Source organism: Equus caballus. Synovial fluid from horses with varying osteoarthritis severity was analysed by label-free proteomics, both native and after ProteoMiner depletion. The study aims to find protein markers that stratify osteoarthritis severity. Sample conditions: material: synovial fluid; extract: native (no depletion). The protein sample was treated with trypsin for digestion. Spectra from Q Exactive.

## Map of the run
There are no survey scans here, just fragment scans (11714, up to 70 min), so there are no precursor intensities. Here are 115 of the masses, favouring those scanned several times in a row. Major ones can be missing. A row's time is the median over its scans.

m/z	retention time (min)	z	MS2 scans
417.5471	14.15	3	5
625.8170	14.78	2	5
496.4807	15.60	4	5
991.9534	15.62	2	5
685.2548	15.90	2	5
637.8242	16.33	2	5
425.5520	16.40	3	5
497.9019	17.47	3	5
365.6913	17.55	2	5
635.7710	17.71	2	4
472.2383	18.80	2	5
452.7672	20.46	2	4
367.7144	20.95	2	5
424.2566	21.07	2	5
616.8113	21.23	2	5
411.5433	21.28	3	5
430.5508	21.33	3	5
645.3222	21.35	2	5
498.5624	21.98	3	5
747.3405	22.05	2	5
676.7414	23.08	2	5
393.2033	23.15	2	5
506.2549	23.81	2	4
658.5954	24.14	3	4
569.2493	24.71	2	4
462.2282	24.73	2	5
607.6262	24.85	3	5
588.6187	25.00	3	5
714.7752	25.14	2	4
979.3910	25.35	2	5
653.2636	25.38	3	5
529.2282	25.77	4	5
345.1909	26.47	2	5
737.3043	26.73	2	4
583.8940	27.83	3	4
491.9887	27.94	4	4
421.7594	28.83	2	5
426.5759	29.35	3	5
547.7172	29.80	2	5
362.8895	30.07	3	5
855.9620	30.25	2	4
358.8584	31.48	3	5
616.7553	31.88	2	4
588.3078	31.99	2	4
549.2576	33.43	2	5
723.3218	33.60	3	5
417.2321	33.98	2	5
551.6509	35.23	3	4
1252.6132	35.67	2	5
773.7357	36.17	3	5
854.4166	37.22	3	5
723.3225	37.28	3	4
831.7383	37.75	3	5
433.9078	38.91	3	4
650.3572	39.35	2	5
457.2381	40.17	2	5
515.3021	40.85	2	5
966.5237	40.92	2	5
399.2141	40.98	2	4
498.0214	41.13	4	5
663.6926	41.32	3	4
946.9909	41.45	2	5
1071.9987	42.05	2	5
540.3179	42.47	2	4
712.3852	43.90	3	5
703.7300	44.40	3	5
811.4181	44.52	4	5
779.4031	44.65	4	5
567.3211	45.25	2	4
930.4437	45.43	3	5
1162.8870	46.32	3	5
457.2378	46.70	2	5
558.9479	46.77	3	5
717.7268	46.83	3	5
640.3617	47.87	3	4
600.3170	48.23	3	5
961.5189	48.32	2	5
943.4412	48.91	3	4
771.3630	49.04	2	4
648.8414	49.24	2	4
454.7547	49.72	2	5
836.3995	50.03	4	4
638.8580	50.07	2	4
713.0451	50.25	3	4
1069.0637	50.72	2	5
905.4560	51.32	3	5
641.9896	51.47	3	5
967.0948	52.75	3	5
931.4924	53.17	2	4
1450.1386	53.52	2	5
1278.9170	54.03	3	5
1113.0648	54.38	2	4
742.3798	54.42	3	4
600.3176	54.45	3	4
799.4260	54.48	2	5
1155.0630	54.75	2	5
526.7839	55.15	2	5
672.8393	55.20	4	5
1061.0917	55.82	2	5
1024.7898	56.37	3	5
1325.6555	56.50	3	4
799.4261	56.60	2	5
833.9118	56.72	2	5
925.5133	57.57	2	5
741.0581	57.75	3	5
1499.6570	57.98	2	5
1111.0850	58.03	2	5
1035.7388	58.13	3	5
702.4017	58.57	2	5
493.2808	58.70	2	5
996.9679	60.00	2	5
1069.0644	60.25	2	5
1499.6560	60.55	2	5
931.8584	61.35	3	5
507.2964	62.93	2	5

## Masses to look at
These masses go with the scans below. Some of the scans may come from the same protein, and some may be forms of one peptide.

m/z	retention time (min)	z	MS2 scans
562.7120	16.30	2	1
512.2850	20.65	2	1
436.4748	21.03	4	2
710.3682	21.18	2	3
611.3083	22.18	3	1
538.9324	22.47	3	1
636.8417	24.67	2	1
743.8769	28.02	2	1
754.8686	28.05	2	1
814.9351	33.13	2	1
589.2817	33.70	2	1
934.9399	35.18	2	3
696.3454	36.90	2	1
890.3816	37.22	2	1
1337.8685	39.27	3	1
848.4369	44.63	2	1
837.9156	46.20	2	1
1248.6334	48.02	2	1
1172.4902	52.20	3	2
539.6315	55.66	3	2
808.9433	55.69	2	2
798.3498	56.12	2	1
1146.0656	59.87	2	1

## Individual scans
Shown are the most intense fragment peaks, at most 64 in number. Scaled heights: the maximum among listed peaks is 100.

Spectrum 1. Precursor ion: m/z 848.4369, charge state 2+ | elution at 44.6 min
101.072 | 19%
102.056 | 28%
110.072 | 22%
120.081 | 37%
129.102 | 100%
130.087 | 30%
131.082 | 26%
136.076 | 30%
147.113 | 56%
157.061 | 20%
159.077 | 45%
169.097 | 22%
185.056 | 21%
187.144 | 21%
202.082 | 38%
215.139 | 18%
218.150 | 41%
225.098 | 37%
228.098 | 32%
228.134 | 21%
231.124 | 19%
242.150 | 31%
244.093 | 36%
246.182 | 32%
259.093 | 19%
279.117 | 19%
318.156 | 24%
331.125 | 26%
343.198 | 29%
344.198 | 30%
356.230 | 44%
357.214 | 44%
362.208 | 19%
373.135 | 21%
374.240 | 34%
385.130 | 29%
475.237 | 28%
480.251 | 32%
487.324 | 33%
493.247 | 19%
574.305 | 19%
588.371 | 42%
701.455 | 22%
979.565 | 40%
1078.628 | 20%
Best hit: ASSNEEVMFLTIQVK
Probability: 0.99
Close rivals: none
From: Alpha-2-macroglobulin (A2M, F6RI47)
Annotated peaks:
y1 +K 147.113
y2 +V 246.182
y3 +Q 374.240
y4 +I 487.324
y5 +T 588.371
y6 +L 701.455
y8 +MF 979.565
y9 +V 1078.628
b2 +AS 159.077
y1-H2O 129.102
y1-NH3 130.087
y3-H2O 356.230
y3-NH3 357.214
b3-H2O 228.098
a2 131.082
internal-SNE 331.125
internal-TIQ 343.198
internal-FLT-H2O 344.198
internal-FLT 362.208
internal-NEE 373.135
internal-MFLT 493.247
Imm-Q 101.072
Imm-E 102.056
Imm-F 120.081

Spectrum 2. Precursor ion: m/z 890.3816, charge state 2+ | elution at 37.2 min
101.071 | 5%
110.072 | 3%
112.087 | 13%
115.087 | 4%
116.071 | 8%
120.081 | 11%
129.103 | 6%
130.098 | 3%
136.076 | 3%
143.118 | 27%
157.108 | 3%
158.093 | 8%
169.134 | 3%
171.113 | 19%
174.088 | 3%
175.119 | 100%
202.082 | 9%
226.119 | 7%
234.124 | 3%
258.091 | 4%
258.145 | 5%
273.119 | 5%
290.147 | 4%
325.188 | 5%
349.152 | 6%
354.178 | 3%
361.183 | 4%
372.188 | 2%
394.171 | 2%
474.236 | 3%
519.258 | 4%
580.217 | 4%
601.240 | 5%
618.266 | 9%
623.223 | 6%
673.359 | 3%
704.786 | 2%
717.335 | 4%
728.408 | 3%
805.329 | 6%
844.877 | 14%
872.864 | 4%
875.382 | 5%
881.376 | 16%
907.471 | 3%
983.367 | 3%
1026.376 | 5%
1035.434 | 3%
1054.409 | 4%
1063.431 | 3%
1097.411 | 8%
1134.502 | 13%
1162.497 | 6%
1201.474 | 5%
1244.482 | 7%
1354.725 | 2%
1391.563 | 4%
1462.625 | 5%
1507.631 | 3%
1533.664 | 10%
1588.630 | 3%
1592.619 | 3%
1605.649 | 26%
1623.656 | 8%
Best hit: none found

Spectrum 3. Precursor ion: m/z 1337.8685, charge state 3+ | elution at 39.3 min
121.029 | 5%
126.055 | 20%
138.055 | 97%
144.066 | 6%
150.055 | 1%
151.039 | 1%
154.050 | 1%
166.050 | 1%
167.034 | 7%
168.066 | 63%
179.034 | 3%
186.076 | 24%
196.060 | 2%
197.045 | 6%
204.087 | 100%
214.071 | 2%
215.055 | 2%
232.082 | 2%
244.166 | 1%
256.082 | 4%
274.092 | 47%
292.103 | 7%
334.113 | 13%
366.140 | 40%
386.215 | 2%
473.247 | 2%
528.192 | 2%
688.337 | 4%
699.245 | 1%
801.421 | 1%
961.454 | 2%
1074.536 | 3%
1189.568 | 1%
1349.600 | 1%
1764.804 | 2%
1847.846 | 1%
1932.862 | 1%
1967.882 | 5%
Best hit: N[Glycan:HexNAc5Hex4NeuAc2]STLC[Carbamidomethyl]DLC[Carbamidomethyl]IGSASGPGR with an M+1 precursor
Probability: 0.90
Close rivals: none
From: Serotransferrin (TF, P27425) (or a close relative)
Annotated peaks:
y4 386.215
y5 +S 473.247
y8 +GSA 688.337
y9 +I 801.421
y10 +C[Carbamidomethyl] 961.454
y11 +L 1074.536
y12 +D 1189.568
y13 +C[Carbamidomethyl] 1349.600
HexNAc fragment 138.055
HexNAc fragment 144.066
HexNAc-2H2O 168.066
HexNAc-H2O 186.076
HexNAc 204.087
NeuAc-H2O 274.092
NeuAc 292.103
HexHexNAc 366.140
Hex2HexNAc 528.192
Y0 1764.804
Y1 1967.882

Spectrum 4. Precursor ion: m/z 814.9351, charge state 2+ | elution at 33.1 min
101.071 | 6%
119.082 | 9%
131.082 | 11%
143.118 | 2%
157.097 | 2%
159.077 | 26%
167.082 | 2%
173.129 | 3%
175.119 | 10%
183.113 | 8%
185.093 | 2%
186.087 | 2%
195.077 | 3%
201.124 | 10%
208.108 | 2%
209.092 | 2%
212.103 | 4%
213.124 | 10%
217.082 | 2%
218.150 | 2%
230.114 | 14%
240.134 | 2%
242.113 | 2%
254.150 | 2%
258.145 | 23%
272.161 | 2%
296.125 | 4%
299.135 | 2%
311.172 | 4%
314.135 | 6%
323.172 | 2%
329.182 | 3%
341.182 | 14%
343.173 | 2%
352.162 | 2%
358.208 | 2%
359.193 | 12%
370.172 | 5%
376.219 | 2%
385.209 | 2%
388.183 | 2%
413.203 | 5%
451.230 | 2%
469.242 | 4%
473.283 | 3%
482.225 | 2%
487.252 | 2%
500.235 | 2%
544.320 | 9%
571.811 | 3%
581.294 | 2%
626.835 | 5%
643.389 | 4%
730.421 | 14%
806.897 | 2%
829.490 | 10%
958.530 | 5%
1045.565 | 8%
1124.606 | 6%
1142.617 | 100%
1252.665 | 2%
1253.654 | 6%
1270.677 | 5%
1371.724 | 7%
Best hit: SAVTQPSEVSVALGQR
Probability: 0.99
Close rivals: none
From: Immmunoglobulin lambda light chain variable region (IGL, A0A0A1E4U0)
Annotated peaks:
y1 +R 175.119
y4 +LGQ 473.283
y5 +A 544.320
y6 +V 643.389
y7 +S 730.421
y8 +V 829.490
y9 +E 958.530
y10 +S 1045.565
y11 +P 1142.617
y11++ 571.811
y12 +Q 1270.677
y13 +T 1371.724
b2 +SA 159.077
b3 +V 258.145
b4 +T 359.193
b5 +Q 487.252
y3-NH3 343.173
y11-H2O 1124.606
y12-NH3 1253.654
y12-H2O++ 626.835
b3-H2O 240.134
b4-H2O 341.182
b5-H2O 469.242
a2 131.082
internal-PS-CO 157.097
internal-PS-H2O 167.082
internal-VT-CO 173.129
internal-VT-H2O 183.113
internal-PS 185.093
internal-GQ 186.087
internal-VT 201.124
internal-TQ-H2O 212.103
internal-SE 217.082
internal-TQ 230.114
internal-AVT-H2O 254.150
internal-AVT 272.161
internal-PSE-H2O 296.125
internal-VTQ-H2O 311.172
internal-PSE 314.135
internal-VTQ 329.182
internal-PSEV 413.203
internal-PSEVS 500.235
Imm-Q 101.071

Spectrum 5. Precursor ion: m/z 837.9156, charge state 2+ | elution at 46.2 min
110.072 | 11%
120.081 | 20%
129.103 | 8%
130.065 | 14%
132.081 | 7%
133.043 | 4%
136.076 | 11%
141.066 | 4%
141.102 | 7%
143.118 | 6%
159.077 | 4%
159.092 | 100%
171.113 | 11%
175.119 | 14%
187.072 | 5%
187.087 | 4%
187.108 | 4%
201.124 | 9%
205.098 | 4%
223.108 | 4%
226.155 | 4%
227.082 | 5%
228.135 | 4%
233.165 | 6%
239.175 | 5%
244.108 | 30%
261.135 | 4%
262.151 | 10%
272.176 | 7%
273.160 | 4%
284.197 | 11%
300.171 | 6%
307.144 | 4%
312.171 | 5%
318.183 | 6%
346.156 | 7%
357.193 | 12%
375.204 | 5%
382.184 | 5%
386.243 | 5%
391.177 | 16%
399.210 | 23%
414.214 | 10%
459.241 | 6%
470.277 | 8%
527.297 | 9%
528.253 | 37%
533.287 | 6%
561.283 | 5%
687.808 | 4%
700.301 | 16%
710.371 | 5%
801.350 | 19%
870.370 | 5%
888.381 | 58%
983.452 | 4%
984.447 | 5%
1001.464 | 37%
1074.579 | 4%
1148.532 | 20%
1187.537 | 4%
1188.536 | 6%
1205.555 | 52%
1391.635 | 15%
Best hit: LGIWGFLSTGDEHSR
Probability: 0.99
Close rivals: none
From: Carboxylic ester hydrolase (LOC100050685, A0A9L0SFT5)
Annotated peaks:
y1 +R 175.119
y2 +S 262.151
y3 +H 399.210
y4 +E 528.253
y6 +GD 700.301
y7 +T 801.350
y8 +S 888.381
y9 +L 1001.464
y10 +F 1148.532
y11 +G 1205.555
y12 +W 1391.635
b2 +LG 171.113
b3 +I 284.197
b4 +W 470.277
b5 +G 527.297
y3-NH3 382.184
y8-H2O 870.370
y9-H2O 983.452
y9-NH3 984.447
y11-H2O 1187.537
y11-NH3 1188.536
y12-NH3++ 687.808
a2 143.118
internal-TG-H2O 141.066
internal-TG 159.077
internal-LS 201.124
internal-GF 205.098
internal-WG 244.108
internal-IW-CO 272.176
internal-IW 300.171
internal-GFL 318.183
internal-GIW 357.193
internal-WGF 391.177
internal-GIWG 414.214
Imm-H 110.072
Imm-F 120.081
Imm-W 159.092

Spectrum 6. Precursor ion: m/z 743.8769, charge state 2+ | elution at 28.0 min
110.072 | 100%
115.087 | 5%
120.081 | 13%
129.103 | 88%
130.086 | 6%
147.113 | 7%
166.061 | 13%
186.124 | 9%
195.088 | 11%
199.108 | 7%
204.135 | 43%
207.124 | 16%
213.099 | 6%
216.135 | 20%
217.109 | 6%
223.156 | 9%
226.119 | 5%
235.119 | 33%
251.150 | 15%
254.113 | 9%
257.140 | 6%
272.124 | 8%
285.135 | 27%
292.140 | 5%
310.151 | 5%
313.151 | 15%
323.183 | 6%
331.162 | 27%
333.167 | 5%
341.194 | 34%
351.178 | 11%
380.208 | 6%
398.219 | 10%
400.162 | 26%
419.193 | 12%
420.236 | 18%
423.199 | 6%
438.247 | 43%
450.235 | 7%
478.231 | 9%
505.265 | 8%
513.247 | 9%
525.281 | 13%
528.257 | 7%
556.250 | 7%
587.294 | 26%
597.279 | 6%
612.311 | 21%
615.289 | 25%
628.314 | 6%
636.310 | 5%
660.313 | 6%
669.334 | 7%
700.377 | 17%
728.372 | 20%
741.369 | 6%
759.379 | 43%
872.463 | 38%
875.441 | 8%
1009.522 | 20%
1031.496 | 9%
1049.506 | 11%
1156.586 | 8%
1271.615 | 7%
Best hit: SKDFHLFSSPHGK
Probability: 0.99
Close rivals: none
From: Serotransferrin (TF, P27425)
Annotated peaks:
y1 +K 147.113
y2 +G 204.135
y3 +H 341.194
y4 +P 438.247
y5 +S 525.281
y6 +S 612.311
y7 +F 759.379
y8 +L 872.463
y9 +H 1009.522
y9++ 505.265
y10 +F 1156.586
y11 +D 1271.615
y11++ 636.310
b2 +SK 216.135
b3 +D 331.162
b4 +F 478.231
b5 +H 615.289
b6 +L 728.372
b7 +F 875.441
b9 +SS 1049.506
y1-H2O 129.103
y1-NH3 130.086
y2-H2O 186.124
y3-H2O 323.183
y4-H2O 420.236
y7-H2O 741.369
b2-NH3 199.108
b3-H2O 313.151
b5-H2O 597.279
b9-H2O 1031.496
a4 450.235
a5 587.294
a6 700.377
internal-HG 195.088
internal-PH-CO 207.124
internal-HL-CO 223.156
internal-PH 235.119
internal-HL 251.150
internal-SSP-H2O 254.113
internal-FH-CO 257.140
internal-SSP 272.124
internal-FH 285.135
internal-PHG 292.140
internal-FHL 398.219
internal-DFH 400.162
internal-FSSP 419.193
internal-DFHL 513.247
internal-KDFH 528.257
Imm-H 110.072
Imm-F 120.081

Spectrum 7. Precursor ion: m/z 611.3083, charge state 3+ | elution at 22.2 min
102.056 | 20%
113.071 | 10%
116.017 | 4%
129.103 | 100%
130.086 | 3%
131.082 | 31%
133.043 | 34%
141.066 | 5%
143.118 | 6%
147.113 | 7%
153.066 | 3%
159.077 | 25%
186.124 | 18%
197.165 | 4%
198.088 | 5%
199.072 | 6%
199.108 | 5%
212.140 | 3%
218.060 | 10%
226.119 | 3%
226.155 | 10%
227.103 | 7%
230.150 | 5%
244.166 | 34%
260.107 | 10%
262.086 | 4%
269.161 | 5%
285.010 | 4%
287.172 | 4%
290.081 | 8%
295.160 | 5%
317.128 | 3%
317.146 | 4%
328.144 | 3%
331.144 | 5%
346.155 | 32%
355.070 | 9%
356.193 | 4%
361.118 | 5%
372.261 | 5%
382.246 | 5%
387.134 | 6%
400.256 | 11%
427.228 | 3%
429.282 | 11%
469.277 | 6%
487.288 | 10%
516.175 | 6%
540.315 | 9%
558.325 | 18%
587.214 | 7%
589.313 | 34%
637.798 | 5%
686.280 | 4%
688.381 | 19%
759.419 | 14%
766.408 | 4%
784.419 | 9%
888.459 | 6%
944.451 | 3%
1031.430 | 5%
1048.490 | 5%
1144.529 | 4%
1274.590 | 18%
Best hit: ASGTKLPEC[Carbamidomethyl]EAVC[Carbamidomethyl]GKPK
Probability: 0.99
Close rivals: none
From: Haptoglobin (LOC100067869, F6XWM5)
Annotated peaks:
y1 +K 147.113
y2 +P 244.166
y3 +K 372.261
y4 +G 429.282
y5 +C[Carbamidomethyl] 589.313
y5++ 295.160
y6 +V 688.381
y7 +A 759.419
y8 +E 888.459
y9 +C[Carbamidomethyl] 1048.490
y11 +PE 1274.590
y11++ 637.798
b2 +AS 159.077
b4 +GT 317.146
b6 +KL 558.325
b8 +PE 784.419
b9 +C[Carbamidomethyl] 944.451
b11 +EA 1144.529
y1-H2O 129.103
y1-NH3 130.086
y2-H2O 226.155
b2-H2O 141.066
b3-H2O 198.088
b5-H2O 427.228
b6-H2O 540.315
b8-H2O 766.408
a2 131.082
internal-GK 186.124
internal-PE-CO 199.108
internal-TK-H2O 212.140
internal-C[Carbamidomethyl]G 218.060
internal-PE 227.103
internal-TK 230.150
internal-VC[Carbamidomethyl] 260.107
internal-EC[Carbamidomethyl]-CO 262.086
internal-GTK-H2O 269.161
internal-GTK 287.172
internal-EC[Carbamidomethyl] 290.081
internal-VC[Carbamidomethyl]G 317.128
internal-AVC[Carbamidomethyl] 331.144
internal-C[Carbamidomethyl]GK 346.155
internal-C[Carbamidomethyl]EA 361.118
internal-PEC[Carbamidomethyl] 387.134
internal-GTKL 400.256
internal-PEC[Carbamidomethyl]E 516.175
internal-PEC[Carbamidomethyl]EA 587.214
internal-PEC[Carbamidomethyl]EAV 686.280
Imm-E 102.056
Imm-C(cam) 133.043

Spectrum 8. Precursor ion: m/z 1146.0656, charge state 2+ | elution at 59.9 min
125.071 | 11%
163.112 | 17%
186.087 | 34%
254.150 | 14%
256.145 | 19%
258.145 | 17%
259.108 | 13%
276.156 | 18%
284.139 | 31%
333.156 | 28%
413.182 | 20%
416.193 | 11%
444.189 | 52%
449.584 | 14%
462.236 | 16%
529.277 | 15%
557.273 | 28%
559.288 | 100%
Best hit: [Gln->pyro-Glu]-QFGQILNC[Carbamidomethyl]NADVYLIPWEK
Probability: 0.90
Close rivals: none
From: Thiol proteinase inhibitor (KNG1, F7C0D9)
Annotated peaks:
y2 +EK 276.156
y3 +W 462.236
y4 +P 559.288
b2 +[Gln->pyro-Glu]-QF 259.108
b4 +GQ 444.189
b5 +I 557.273
y2-H2O 258.145
a4 416.193
a5 529.277
internal-GQ 186.087
internal-PW-CO 256.145
internal-PW 284.139
internal-FGQ 333.156
internal-PWE 413.182

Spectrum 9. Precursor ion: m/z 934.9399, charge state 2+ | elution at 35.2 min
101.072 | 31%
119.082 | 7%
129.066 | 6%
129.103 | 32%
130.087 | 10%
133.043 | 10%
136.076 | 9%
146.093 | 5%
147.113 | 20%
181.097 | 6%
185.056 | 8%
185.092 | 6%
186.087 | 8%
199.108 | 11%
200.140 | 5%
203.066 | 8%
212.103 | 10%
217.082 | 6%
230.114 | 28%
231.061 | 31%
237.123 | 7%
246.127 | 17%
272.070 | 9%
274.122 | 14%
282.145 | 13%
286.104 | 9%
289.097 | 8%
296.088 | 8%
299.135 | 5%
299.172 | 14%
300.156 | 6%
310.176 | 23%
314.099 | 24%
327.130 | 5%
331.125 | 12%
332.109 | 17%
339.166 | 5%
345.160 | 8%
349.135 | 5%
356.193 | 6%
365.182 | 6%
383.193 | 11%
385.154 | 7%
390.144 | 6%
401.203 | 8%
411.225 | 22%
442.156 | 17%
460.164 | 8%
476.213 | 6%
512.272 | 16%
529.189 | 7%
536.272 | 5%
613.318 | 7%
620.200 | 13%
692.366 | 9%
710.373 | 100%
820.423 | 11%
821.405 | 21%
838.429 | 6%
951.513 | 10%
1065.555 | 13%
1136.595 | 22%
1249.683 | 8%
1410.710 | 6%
Best hit: DDTQC[Carbamidomethyl]LANLQPTTTYK
Probability: 0.99
Close rivals: none
From: Serotransferrin (TF, P27425)
Annotated peaks:
y1 +K 147.113
y2 +Y 310.176
y3 +T 411.225
y4 +T 512.272
y5 +T 613.318
y6 +P 710.373
y7 +Q 838.429
y8 +L 951.513
y9 +N 1065.555
y10 +A 1136.595
y11 +L 1249.683
b2 +DD 231.061
b3 +T 332.109
b4 +Q 460.164
b5 +C[Carbamidomethyl] 620.200
y1-H2O 129.103
y1-NH3 130.087
y6-H2O 692.366
y7-H2O 820.423
y7-NH3 821.405
b3-H2O 314.099
b4-H2O 442.156
a2 203.066
internal-PT-H2O 181.097
internal-AN 186.087
internal-PT 199.108
internal-TQ-H2O 212.103
internal-DT 217.082
internal-TQ 230.114
internal-C[Carbamidomethyl]L-CO 246.127
internal-C[Carbamidomethyl]L 274.122
internal-PTT-H2O 282.145
internal-QC[Carbamidomethyl] 289.097
internal-LAN 299.172
internal-PTT 300.156
internal-C[Carbamidomethyl]LA 345.160
internal-NLQ 356.193
internal-TQC[Carbamidomethyl] 390.144
internal-PTTT 401.203
Imm-Q 101.072
Imm-C(cam) 133.043
Imm-Y 136.076

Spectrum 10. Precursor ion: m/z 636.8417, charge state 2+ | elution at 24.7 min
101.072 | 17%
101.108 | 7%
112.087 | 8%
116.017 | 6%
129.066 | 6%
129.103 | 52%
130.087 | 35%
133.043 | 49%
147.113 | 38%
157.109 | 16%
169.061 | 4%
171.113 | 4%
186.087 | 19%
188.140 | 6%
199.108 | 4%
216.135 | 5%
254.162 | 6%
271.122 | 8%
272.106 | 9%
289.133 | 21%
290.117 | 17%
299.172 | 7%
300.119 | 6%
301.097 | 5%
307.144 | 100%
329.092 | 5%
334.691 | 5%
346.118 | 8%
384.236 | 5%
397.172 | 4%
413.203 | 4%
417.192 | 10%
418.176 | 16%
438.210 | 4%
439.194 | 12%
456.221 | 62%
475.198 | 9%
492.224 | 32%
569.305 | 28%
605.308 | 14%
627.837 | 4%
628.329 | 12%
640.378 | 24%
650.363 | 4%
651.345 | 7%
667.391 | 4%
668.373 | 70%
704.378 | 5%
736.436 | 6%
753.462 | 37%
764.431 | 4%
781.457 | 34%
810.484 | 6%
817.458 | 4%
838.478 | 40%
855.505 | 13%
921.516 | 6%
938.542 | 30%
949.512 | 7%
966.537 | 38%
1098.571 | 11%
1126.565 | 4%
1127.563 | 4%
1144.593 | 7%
Best hit: RPSDIVIGQC[Carbamidomethyl]K
Probability: 0.99
Close rivals: none
From: Histidine-rich glycoprotein (hrg, A0A915VF08)
Annotated peaks:
y1 +K 147.113
y2 +C[Carbamidomethyl] 307.144
y4 +GQ 492.224
y5 +I 605.308
y6 +V 704.378
y7 +I 817.458
b2 +RP 254.162
b4 +SD 456.221
b5 +I 569.305
b6 +V 668.373
b6++ 334.691
b7 +I 781.457
b8 +G 838.478
b9 +Q 966.537
b10 +C[Carbamidomethyl] 1126.565
y1-H2O 129.103
y1-NH3 130.087
y2-H2O 289.133
y2-NH3 290.117
y3-H2O 417.192
y3-NH3 418.176
y4-NH3 475.198
y10-H2O 1098.571
b4-H2O 438.210
b4-NH3 439.194
b6-H2O 650.363
b6-NH3 651.345
b7-NH3 764.431
b9-NH3 949.512
a6 640.378
a7 753.462
a8 810.484
a9 938.542
p-H2O++ 627.837
p-NH3++ 628.329
internal-IG 171.113
internal-GQ 186.087
internal-IGQ 299.172
internal-PSD 300.119
internal-GQC[Carbamidomethyl] 346.118
internal-PSDI 413.203
Imm-Q 101.072
Imm-K 101.108
Imm-R-NH3 112.087
Imm-C(cam) 133.043
b10 isotope 1127.563

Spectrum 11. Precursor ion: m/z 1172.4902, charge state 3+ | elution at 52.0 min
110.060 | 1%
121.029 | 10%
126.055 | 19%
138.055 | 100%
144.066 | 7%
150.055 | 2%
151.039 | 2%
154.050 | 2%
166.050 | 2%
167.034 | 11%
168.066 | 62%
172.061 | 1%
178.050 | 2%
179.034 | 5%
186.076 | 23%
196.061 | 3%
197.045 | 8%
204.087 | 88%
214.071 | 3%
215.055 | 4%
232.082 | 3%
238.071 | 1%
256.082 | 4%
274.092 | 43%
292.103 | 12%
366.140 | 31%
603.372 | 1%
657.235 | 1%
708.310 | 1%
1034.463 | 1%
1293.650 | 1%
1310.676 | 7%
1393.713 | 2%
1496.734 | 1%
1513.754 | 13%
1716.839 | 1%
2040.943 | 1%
Best hit: no peptide assigned

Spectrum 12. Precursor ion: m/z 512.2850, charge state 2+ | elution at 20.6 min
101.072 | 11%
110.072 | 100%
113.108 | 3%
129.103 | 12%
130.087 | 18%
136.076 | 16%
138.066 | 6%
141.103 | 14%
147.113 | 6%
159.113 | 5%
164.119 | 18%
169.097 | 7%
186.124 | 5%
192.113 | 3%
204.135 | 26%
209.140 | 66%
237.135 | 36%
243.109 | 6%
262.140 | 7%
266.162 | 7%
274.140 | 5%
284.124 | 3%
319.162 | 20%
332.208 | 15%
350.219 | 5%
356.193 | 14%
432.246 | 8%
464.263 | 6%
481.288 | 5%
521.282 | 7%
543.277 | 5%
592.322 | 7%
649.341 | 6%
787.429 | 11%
Best hit: HVLNQID[Carbamidomethyl]K
Probability: 0.70
Close rivals: none
From: Alpha-2-HS-glycoprotein (AHSG, A0A5F5Q0V8), if the peptide is right
Annotated peaks:
y1 +K 147.113
y2 +D[Carbamidomethyl] 319.162
y3 +I 432.246
y6 +LNQ 787.429
b2 +HV 237.135
b3 +L 350.219
b4 +N 464.263
b5 +Q 592.322
y1-H2O 129.103
y1-NH3 130.087
y4-NH3 543.277
b3-H2O 332.208
a2 209.140
internal-NQ 243.109
internal-LNQ 356.193
Imm-Q 101.072
Imm-H 110.072

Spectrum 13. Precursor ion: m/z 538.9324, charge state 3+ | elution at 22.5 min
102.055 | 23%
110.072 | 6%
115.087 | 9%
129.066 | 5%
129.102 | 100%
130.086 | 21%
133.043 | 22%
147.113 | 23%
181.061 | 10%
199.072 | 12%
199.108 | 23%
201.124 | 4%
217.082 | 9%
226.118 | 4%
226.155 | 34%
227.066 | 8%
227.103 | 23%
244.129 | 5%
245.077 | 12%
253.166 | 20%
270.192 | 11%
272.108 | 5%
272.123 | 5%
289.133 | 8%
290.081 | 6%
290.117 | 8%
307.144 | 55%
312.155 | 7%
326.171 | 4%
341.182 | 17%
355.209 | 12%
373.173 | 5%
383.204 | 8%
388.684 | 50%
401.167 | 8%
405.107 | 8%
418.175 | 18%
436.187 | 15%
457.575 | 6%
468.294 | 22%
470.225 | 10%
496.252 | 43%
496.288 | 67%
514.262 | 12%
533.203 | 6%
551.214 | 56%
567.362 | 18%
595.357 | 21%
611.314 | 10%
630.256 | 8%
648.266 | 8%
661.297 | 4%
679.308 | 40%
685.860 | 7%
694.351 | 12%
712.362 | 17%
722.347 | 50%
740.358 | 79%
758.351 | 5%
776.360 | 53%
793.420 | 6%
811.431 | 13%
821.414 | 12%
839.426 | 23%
Best hit: EDIRPEVPKDEC[Carbamidomethyl]K
Probability: 0.99
Close rivals: none
From: Serotransferrin (TF, P27425)
Annotated peaks:
y1 +K 147.113
y2 +C[Carbamidomethyl] 307.144
y3 +E 436.187
y4 +D 551.214
y5 +K 679.308
y6 +P 776.360
y6++ 388.684
y11++ 685.860
y11+++ 457.575
b2 +ED 245.077
b4 +IR 514.262
b5 +P 611.314
b6 +E 740.358
b7 +V 839.426
y1-H2O 129.102
y1-NH3 130.086
y2-H2O 289.133
y2-NH3 290.117
y3-H2O 418.175
y4-H2O 533.203
y5-H2O 661.297
y6-H2O 758.351
b2-H2O 227.066
b4-H2O 496.252
b6-H2O 722.347
b7-H2O 821.414
a1 102.055
a2 217.082
a6 712.362
a7 811.431
internal-PE-CO 199.108
internal-PK 226.155
internal-PE 227.103
internal-KD 244.129
internal-IR 270.192
internal-EC[Carbamidomethyl] 290.081
internal-PEV 326.171
internal-PKD 341.182
internal-KDE 373.173
internal-RPE 383.204
internal-DEC[Carbamidomethyl] 405.107
internal-PKDE 470.225
internal-IRPE 496.288
internal-PKDEC[Carbamidomethyl] 630.256
Imm-C(cam) 133.043

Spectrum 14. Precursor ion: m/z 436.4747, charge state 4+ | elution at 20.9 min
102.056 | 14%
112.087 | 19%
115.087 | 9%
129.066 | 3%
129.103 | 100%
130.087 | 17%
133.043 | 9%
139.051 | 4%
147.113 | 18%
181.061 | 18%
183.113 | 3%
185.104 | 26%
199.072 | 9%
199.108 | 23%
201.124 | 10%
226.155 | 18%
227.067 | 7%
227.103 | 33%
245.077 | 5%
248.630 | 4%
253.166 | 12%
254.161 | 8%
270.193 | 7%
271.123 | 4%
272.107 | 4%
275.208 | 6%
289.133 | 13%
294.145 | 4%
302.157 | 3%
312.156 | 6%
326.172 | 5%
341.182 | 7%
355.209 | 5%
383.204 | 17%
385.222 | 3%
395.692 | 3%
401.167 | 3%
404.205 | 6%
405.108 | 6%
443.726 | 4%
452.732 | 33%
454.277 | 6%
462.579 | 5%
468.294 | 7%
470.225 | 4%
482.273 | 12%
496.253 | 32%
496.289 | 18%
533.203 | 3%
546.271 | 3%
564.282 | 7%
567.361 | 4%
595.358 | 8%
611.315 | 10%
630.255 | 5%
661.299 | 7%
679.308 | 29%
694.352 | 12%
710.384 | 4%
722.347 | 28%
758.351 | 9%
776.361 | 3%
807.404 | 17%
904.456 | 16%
Compared with scan 13, the neutral mass is about 128.09 Da heavier. Shared peaks include that scan's b2, b5 and y1. Shifted by that mass, divided by the ion's charge: that scan's y3 to 564.282 (y4 here), y4 to 679.308 (y5 here), y5 to 807.404 (y6 here), y6 to 904.456 (y7 here), y6++ to 452.732 (y7++ here).
Best hit: EDIRPEVPKDEC[Carbamidomethyl]KK
Probability: 0.99
Close rivals: none
From: Serotransferrin (TF, P27425)
Annotated peaks:
y1 +K 147.113
y2 +K 275.208
y4 +EC[Carbamidomethyl] 564.282
y5 +D 679.308
y6 +K 807.404
y6++ 404.205
y7 +P 904.456
y7++ 452.732
y7+++ 302.157
y11+++ 462.579
b2 +ED 245.077
b5 +IRP 611.315
y1-H2O 129.103
y1-NH3 130.087
y4-H2O 546.271
y5-H2O 661.299
y6-NH3++ 395.692
y7-H2O++ 443.726
b2-H2O 227.067
b4-H2O 496.253
b4-H2O++ 248.630
b6-H2O 722.347
a1 102.056
internal-PEV 326.172
internal-PKD 341.182
internal-RPE 383.204
internal-DIR 385.222
internal-DEC[Carbamidomethyl] 405.108
internal-PKDE 470.225
internal-DIRP 482.273
internal-IRPE 496.289
internal-KDEC[Carbamidomethyl] 533.203
internal-PKDEC[Carbamidomethyl] 630.255
internal-PKDEC[Carbamidomethyl]K 758.351
Imm-R-NH3 112.087
Imm-C(cam) 133.043

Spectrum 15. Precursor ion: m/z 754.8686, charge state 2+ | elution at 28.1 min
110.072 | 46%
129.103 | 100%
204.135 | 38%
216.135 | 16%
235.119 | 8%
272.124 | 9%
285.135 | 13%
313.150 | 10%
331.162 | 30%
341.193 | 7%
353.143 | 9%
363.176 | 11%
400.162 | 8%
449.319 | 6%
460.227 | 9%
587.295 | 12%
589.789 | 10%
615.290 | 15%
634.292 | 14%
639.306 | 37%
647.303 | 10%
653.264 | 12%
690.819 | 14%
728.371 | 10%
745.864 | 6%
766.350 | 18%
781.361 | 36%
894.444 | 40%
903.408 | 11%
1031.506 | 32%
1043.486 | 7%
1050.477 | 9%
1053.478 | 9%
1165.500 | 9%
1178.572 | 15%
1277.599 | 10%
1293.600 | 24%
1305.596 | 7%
Best hit: unassigned

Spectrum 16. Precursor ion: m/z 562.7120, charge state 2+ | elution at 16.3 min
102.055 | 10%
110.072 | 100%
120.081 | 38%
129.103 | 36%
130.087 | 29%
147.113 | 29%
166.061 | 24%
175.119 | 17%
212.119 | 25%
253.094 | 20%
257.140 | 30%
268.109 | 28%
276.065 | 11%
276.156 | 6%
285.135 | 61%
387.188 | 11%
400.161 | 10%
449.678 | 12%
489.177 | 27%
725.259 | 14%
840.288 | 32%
Best hit: FHDC[Carbamidomethyl]C[Carbamidomethyl]Q[Deamidated]EK
Probability: 0.99
Close rivals: none
From: Vitamin D-binding protein (GC, F6T0P6)
Annotated peaks:
y1 +K 147.113
y2 +E 276.156
y5 +C[Carbamidomethyl]C[Carbamidomethyl]Q[Deamidated] 725.259
y6 +D 840.288
y7++ +H 489.177
b2 +FH 285.135
b3 +D 400.161
y1-H2O 129.103
y1-NH3 130.087
y3-H2O 387.188
a2 257.140
internal-HD 253.094
internal-DC[Carbamidomethyl] 276.065
Imm-E 102.055
Imm-H 110.072
Imm-F 120.081

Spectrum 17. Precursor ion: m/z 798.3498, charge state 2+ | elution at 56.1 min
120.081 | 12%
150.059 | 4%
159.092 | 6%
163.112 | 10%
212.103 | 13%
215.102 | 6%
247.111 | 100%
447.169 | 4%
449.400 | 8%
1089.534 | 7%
Best hit: GTEAAGATMWEMIPM
Probability: 0.60
Close rivals: none
From: a variant or close relative of Serpin family A member 1 (SERPINA1, A0A5F5PRE7), if the peptide is right
Annotated peaks:
y1 +M 150.059
y2 +P 247.111
internal-MWE 447.169
Imm-W 159.092

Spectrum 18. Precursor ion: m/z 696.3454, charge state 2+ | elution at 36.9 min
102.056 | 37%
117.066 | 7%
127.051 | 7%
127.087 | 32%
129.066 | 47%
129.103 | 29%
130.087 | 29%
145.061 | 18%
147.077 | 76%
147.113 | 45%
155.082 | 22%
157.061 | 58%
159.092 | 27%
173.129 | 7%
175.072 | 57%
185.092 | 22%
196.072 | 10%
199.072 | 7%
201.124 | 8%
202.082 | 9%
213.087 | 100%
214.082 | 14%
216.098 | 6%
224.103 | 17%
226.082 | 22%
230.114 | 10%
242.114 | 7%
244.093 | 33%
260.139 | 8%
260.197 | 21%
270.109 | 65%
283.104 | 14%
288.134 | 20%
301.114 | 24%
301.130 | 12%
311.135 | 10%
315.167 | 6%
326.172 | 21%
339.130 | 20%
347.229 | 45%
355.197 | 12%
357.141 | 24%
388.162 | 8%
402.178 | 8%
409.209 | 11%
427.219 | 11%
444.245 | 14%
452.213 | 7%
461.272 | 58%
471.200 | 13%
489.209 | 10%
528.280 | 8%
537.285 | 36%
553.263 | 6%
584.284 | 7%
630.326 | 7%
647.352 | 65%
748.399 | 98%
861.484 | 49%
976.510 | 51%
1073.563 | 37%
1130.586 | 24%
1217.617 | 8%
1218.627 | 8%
Best hit: SSSGPDLTWNSLK
Probability: 0.99
Close rivals: none
From: a variant or close relative of Serotransferrin (TF, P27425)
Annotated peaks:
y1 +K 147.113
y2 +L 260.197
y3 +S 347.229
y4 +N 461.272
y5 +W 647.352
y6 +T 748.399
y7 +L 861.484
y8 +D 976.510
y9 +P 1073.563
y9++ 537.285
y10 +G 1130.586
y11 +S 1217.617
b2 +SS 175.072
y1-H2O 129.103
y1-NH3 130.087
y4-NH3 444.245
y5-NH3 630.326
y9-H2O++ 528.280
b2-H2O 157.061
b3-H2O 244.093
b4-H2O 301.114
a2 147.077
internal-SG-CO 117.066
internal-SG-H2O 127.051
internal-GP-CO 127.087
internal-SG 145.061
internal-GP 155.082
internal-SL-CO 173.129
internal-PD-CO 185.092
internal-SL 201.124
internal-NS 202.082
internal-PD 213.087
internal-SGP-H2O 224.103
internal-SGP 242.114
internal-TW-CO 260.139
internal-GPD 270.109
internal-TW 288.134
internal-WN 301.130
internal-NSL 315.167
internal-PDL 326.172
internal-SGPD 357.141
internal-WNS 388.162
internal-TWN 402.178
internal-PDLT 427.219
internal-TWNS 489.209
Imm-W 159.092
y11 isotope 1218.627

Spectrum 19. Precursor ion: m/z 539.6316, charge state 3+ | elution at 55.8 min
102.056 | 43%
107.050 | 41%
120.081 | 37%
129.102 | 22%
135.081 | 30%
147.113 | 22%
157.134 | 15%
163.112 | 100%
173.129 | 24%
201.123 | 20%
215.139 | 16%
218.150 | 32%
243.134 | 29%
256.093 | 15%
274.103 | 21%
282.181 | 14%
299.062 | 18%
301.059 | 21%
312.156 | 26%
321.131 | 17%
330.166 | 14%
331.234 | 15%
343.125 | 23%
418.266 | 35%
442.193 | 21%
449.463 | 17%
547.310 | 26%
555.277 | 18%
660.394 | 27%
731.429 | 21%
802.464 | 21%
Best hit: LSDASVLEAALESLAK
Probability: 0.99
Close rivals: none
From: Fetuin B (FETUB, F6RRV1)
Annotated peaks:
y1 +K 147.113
y2 +A 218.150
y3 +L 331.234
y4 +S 418.266
y5 +E 547.310
y6 +L 660.394
y7 +A 731.429
y8 +A 802.464
b2 +LS 201.123
y1-H2O 129.102
b6-H2O 555.277
a2 173.129
internal-SDA-H2O 256.093
internal-SDA 274.103
internal-LES-H2O 312.156
internal-LES 330.166
Imm-E 102.056

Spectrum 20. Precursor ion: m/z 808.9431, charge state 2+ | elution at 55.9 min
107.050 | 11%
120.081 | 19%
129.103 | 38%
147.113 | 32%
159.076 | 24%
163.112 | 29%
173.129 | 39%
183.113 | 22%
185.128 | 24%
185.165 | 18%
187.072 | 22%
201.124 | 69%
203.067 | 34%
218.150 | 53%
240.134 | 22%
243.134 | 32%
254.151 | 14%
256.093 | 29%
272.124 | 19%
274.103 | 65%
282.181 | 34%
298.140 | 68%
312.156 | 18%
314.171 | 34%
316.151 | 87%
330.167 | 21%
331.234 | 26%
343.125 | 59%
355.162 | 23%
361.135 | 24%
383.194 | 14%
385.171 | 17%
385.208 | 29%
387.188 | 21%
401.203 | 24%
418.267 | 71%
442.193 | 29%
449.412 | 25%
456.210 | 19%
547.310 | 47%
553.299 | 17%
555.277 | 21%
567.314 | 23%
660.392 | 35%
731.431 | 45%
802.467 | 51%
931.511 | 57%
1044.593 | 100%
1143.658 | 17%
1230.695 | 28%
The same neutral mass as scan 19, at another charge and at about the same time. The peaks in common include scan 19's y1, y2, y3, y4, y5, y6, y7 and y8.
Best hit: LSDASVLEAALESLAK
Probability: 0.99
Close rivals: none
From: Fetuin B (FETUB, F6RRV1)
Annotated peaks:
y1 +K 147.113
y2 +A 218.150
y3 +L 331.234
y4 +S 418.267
y5 +E 547.310
y6 +L 660.392
y7 +A 731.431
y8 +A 802.467
y9 +E 931.511
y10 +L 1044.593
y11 +V 1143.658
y12 +S 1230.695
b2 +LS 201.124
b3 +D 316.151
b4 +A 387.188
y1-H2O 129.103
b2-H2O 183.113
b3-H2O 298.140
b5-H2O 456.210
b6-H2O 555.277
a2 173.129
internal-AS 159.076
internal-AL 185.128
internal-DA 187.072
internal-SD 203.067
internal-LE 243.134
internal-SDA-H2O 256.093
internal-EAA 272.124
internal-SDA 274.103
internal-LES-H2O 312.156
internal-LEA 314.171
internal-LES 330.167
internal-SDAS 361.135
internal-LEAA 385.208
internal-ALES 401.203

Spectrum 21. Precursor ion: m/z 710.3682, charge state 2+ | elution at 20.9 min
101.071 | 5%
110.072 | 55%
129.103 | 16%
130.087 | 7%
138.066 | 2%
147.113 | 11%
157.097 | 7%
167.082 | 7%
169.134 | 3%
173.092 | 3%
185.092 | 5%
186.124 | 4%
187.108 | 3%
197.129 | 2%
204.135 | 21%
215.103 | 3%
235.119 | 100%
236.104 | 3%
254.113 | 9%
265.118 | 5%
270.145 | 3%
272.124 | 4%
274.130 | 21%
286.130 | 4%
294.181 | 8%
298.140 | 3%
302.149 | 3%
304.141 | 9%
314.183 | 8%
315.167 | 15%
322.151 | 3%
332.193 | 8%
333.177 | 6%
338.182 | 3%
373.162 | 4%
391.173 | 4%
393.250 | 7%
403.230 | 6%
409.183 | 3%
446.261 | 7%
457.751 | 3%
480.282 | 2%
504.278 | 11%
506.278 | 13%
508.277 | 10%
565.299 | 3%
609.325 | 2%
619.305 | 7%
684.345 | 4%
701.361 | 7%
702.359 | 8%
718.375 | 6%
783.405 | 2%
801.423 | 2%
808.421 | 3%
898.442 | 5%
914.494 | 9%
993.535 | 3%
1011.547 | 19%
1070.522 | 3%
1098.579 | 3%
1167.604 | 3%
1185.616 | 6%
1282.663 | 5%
Best hit: HPSSPPVVDTAQGK
Probability: 0.99
Close rivals: none
From: Carboxylic ester hydrolase (LOC100050685, A0A9L0SFT5)
Annotated peaks:
y1 +K 147.113
y2 +G 204.135
y3 +Q 332.193
y4 +A 403.230
y5 +T 504.278
y6 +D 619.305
y7 +V 718.375
y9 +PV 914.494
y9++ 457.751
y10 +P 1011.547
y10++ 506.278
y11 +S 1098.579
y12 +S 1185.616
y13 +P 1282.663
b2 +HP 235.119
b3 +S 322.151
b4 +S 409.183
b7 +PPV 702.359
b8 +V 801.423
y1-H2O 129.103
y1-NH3 130.087
y2-H2O 186.124
y2-NH3 187.108
y3-H2O 314.183
y3-NH3 315.167
y10-H2O 993.535
y12-H2O 1167.604
b3-H2O 304.141
b4-H2O 391.173
b7-H2O 684.345
b9-H2O 898.442
b11-H2O 1070.522
p-H2O++ 701.361
internal-PS-CO 157.097
internal-PS-H2O 167.082
internal-PV-CO 169.134
internal-TA 173.092
internal-PS 185.092
internal-PV 197.129
internal-VD 215.103
internal-PSS-H2O 254.113
internal-PSS 272.124
internal-PPV 294.181
internal-PPVV 393.250
internal-PPVVD 508.277
internal-PSSPPV 565.299
internal-PPVVDT 609.325
Imm-Q 101.071
Imm-H 110.072

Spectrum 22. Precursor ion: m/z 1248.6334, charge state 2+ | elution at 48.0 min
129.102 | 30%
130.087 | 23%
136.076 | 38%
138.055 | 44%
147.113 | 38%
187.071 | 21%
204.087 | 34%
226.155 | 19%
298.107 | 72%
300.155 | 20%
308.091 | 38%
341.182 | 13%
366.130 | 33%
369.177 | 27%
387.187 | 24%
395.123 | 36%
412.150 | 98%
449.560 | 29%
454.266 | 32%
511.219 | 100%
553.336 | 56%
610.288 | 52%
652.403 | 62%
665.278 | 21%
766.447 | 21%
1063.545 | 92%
Best hit: ADLSYDVGVSALEIPKDIVVNC[Trioxidation]K
Probability: 0.40
Close rivals: none
From: Histidine-rich glycoprotein (hrg, A0A915VF08), if the peptide is right
Annotated peaks:
y1 +K 147.113
y2 +C[Trioxidation] 298.107
y3 +N 412.150
y4 +V 511.219
y5 +V 610.288
y9 1063.545
b2 +AD 187.071
b3 +L 300.155
b4 +S 387.187
b6 +YD 665.278
y1-H2O 129.102
y1-NH3 130.087
y3-NH3 395.123
b4-H2O 369.177
internal-PK 226.155
internal-PKD 341.182
internal-SYD 366.130
internal-IPKD 454.266
internal-PKDIV 553.336
internal-PKDIVV 652.403
Imm-Y 136.076

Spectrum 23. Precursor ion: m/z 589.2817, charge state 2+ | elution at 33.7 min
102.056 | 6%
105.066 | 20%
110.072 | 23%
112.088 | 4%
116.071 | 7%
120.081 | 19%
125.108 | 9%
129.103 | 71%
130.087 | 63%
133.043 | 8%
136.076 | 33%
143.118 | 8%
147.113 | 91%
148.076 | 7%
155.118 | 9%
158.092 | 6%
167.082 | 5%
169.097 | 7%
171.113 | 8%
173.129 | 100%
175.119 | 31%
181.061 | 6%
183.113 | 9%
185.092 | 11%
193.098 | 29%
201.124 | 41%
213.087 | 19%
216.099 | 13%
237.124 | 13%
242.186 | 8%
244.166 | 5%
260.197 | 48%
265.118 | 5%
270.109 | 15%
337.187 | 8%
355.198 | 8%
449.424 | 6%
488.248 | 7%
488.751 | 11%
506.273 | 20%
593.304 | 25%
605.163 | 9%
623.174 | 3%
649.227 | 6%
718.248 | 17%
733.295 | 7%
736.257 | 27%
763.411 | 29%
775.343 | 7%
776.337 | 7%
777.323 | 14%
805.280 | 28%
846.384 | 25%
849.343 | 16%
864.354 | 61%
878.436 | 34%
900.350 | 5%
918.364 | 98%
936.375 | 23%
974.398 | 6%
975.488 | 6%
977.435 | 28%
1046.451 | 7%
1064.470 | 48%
Best hit: LSISGC[Carbamidomethyl]YDLK, carrying a sodium ion in place of a proton (+21.982 Da) at an undetermined site
Probability: 0.90
Close rivals: none
From: Serpin family A member 1 (SERPINA1, A0A5F5PRE7)
Annotated peaks:
y1 +K 147.113
y2 +L 260.197
y6 777.323
y7 +S 864.354
y8 +I 977.435
y9 +S 1064.470
b2 +LS 201.124
b8 918.364
y1-H2O 129.103
y1-NH3 130.087
y2-H2O 242.186
y9-H2O 1046.451
b2-H2O 183.113
b8-H2O 900.350
a2 173.129
Imm-C(cam) 133.043
Imm-Y 136.076

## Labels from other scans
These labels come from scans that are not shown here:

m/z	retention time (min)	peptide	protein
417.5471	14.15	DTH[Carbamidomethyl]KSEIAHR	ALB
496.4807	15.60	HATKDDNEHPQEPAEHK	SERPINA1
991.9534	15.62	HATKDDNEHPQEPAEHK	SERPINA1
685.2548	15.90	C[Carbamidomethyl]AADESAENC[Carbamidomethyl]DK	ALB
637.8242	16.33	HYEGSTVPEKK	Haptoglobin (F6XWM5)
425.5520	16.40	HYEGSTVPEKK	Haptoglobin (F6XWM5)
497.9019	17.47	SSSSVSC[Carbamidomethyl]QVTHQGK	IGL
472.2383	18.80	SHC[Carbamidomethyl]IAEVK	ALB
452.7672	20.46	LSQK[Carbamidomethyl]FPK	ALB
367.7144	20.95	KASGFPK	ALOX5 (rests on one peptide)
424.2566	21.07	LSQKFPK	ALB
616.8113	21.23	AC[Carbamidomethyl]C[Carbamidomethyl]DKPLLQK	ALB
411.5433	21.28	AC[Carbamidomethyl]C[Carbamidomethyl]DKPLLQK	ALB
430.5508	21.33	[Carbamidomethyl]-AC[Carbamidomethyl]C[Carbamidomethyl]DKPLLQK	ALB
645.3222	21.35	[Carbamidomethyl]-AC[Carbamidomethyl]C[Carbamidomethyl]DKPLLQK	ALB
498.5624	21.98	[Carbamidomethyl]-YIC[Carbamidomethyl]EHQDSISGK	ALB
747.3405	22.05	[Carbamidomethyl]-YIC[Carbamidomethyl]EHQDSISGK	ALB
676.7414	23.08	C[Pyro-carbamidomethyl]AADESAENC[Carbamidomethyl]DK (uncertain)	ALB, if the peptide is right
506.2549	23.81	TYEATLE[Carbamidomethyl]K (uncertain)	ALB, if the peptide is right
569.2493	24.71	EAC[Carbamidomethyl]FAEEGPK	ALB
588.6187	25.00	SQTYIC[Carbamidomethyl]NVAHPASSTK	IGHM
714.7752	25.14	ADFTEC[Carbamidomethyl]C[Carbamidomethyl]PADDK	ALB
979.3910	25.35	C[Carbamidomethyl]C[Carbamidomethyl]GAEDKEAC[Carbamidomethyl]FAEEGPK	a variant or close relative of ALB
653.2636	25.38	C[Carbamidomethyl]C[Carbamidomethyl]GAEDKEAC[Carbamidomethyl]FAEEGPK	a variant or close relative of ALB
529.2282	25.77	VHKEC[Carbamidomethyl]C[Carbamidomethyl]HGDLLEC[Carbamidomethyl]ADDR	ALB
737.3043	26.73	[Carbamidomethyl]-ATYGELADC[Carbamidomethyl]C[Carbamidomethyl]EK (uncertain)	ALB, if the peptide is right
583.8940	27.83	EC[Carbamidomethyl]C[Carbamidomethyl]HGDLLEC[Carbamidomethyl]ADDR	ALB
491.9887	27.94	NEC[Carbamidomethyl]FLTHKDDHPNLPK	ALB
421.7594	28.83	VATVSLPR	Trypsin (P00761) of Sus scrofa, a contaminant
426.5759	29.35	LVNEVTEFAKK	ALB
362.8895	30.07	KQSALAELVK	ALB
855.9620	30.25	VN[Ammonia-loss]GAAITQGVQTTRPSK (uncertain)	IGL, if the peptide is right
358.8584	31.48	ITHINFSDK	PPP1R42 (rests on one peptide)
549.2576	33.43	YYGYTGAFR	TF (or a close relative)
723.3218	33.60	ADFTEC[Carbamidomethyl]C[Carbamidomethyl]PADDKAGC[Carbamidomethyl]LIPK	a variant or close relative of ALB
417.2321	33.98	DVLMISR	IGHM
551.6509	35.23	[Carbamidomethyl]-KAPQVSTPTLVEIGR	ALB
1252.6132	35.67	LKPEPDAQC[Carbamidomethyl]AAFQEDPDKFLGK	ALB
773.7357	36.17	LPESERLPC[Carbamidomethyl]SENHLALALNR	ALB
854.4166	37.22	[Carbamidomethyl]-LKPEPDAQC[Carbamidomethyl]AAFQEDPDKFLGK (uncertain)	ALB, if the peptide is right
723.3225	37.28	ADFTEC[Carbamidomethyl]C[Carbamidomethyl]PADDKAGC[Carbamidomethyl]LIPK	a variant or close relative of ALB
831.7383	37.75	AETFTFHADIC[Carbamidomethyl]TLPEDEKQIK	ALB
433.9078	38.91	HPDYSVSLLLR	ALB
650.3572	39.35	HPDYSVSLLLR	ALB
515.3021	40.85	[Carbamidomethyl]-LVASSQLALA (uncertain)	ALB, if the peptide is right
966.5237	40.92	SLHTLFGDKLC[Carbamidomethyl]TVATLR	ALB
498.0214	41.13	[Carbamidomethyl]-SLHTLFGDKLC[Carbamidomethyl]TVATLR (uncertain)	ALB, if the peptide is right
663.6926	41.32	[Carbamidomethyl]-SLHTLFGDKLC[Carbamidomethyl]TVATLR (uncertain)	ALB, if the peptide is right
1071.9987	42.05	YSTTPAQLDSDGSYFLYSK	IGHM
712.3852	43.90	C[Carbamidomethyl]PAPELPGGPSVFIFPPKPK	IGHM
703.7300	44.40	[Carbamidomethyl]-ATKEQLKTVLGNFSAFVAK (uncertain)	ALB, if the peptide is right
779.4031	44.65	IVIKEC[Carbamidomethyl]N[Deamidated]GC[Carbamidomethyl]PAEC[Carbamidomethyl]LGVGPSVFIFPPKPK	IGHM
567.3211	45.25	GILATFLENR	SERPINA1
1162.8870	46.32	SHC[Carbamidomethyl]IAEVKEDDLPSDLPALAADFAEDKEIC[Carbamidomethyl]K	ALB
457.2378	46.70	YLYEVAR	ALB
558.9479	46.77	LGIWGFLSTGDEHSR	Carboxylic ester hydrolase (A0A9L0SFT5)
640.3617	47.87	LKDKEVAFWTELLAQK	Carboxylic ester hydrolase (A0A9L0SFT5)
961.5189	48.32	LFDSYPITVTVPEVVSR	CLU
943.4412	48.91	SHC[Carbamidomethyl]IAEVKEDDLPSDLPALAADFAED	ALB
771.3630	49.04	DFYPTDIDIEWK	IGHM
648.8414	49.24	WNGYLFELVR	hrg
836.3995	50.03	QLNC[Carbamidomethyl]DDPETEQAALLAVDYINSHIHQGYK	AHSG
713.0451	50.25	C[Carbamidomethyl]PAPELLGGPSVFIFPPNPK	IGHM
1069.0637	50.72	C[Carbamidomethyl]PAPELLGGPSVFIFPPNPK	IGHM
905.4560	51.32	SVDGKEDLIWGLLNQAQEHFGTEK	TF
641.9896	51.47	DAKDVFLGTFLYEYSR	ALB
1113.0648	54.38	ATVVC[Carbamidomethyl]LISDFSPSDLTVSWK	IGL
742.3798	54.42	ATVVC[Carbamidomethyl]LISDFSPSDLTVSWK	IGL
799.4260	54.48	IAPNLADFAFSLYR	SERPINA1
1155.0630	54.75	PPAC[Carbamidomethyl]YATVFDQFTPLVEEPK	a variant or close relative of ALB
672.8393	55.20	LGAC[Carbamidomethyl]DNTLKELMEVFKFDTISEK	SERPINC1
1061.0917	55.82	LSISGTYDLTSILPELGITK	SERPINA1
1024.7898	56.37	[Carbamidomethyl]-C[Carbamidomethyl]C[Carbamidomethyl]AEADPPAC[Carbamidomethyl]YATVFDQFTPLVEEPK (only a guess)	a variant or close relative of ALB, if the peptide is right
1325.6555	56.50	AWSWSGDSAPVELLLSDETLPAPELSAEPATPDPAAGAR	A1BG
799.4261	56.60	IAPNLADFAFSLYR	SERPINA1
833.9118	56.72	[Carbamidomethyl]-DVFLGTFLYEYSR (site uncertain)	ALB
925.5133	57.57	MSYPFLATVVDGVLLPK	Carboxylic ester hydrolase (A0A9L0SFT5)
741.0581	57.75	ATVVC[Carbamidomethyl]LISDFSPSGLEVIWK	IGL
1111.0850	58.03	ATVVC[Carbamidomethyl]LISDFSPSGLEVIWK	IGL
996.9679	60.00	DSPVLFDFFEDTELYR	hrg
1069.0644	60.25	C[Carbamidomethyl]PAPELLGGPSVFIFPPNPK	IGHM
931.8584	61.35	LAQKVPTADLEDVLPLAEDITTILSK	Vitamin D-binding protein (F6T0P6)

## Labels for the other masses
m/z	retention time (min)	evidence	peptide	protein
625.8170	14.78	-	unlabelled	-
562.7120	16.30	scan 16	FHDC[Carbamidomethyl]C[Carbamidomethyl]Q[Deamidated]EK	Vitamin D-binding protein (F6T0P6)
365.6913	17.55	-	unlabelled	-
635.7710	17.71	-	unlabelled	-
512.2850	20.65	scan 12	HVLNQID[Carbamidomethyl]K (uncertain)	AHSG, if the peptide is right
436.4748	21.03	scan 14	EDIRPEVPKDEC[Carbamidomethyl]KK	TF
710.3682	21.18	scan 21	HPSSPPVVDTAQGK	Carboxylic ester hydrolase (A0A9L0SFT5)
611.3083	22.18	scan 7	ASGTKLPEC[Carbamidomethyl]EAVC[Carbamidomethyl]GKPK	Haptoglobin (F6XWM5)
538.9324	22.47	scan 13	EDIRPEVPKDEC[Carbamidomethyl]K	TF
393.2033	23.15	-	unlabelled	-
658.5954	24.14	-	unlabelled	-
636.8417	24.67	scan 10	RPSDIVIGQC[Carbamidomethyl]K	hrg
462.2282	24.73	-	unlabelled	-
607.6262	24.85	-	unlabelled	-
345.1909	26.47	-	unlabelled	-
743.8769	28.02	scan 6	SKDFHLFSSPHGK	TF
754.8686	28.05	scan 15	unlabelled	-
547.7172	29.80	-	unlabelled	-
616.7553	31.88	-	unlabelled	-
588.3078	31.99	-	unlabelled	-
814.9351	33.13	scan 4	SAVTQPSEVSVALGQR	IGL
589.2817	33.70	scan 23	LSISGC[Carbamidomethyl]YDLK with a sodium ion in place of a proton (+21.982 Da) (unlocalised)	SERPINA1
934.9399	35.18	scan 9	DDTQC[Carbamidomethyl]LANLQPTTTYK	TF
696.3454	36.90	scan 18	SSSGPDLTWNSLK	a variant or close relative of TF
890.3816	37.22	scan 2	unlabelled	-
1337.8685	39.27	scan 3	N[Glycan:HexNAc5Hex4NeuAc2]STLC[Carbamidomethyl]DLC[Carbamidomethyl]IGSASGPGR with an M+1 precursor	TF (or a close relative)
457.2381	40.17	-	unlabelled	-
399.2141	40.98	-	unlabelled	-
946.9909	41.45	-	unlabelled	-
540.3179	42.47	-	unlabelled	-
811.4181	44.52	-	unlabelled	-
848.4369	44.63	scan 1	ASSNEEVMFLTIQVK	A2M
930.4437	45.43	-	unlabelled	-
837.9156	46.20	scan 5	LGIWGFLSTGDEHSR	Carboxylic ester hydrolase (A0A9L0SFT5)
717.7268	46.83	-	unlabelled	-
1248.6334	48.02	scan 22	ADLSYDVGVSALEIPKDIVVNC[Trioxidation]K (only a guess)	hrg, if the peptide is right
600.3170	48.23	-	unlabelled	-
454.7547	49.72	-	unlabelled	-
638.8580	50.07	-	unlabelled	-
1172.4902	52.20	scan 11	unlabelled	-
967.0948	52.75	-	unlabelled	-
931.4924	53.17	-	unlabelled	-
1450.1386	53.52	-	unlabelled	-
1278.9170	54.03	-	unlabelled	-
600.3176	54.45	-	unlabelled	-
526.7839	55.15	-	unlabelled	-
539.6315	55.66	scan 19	LSDASVLEAALESLAK	FETUB
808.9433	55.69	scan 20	LSDASVLEAALESLAK	FETUB
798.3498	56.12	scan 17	GTEAAGATMWEMIPM (uncertain)	a variant or close relative of SERPINA1, if the peptide is right
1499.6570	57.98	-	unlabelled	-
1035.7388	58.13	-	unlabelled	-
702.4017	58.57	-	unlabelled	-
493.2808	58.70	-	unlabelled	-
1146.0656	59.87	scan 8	[Gln->pyro-Glu]-QFGQILNC[Carbamidomethyl]NADVYLIPWEK	KNG1
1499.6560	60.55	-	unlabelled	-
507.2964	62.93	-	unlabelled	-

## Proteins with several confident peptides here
- Scans 3, 6, 9, 13, 14 and 18: 6 peptides of Serotransferrin (TF, P27425) or of its close relatives.
- Scans 5 and 21: 2 peptides of Carboxylic ester hydrolase (LOC100050685, A0A9L0SFT5). These scans cover residues 20-33 and 173-187 of its 550 residues.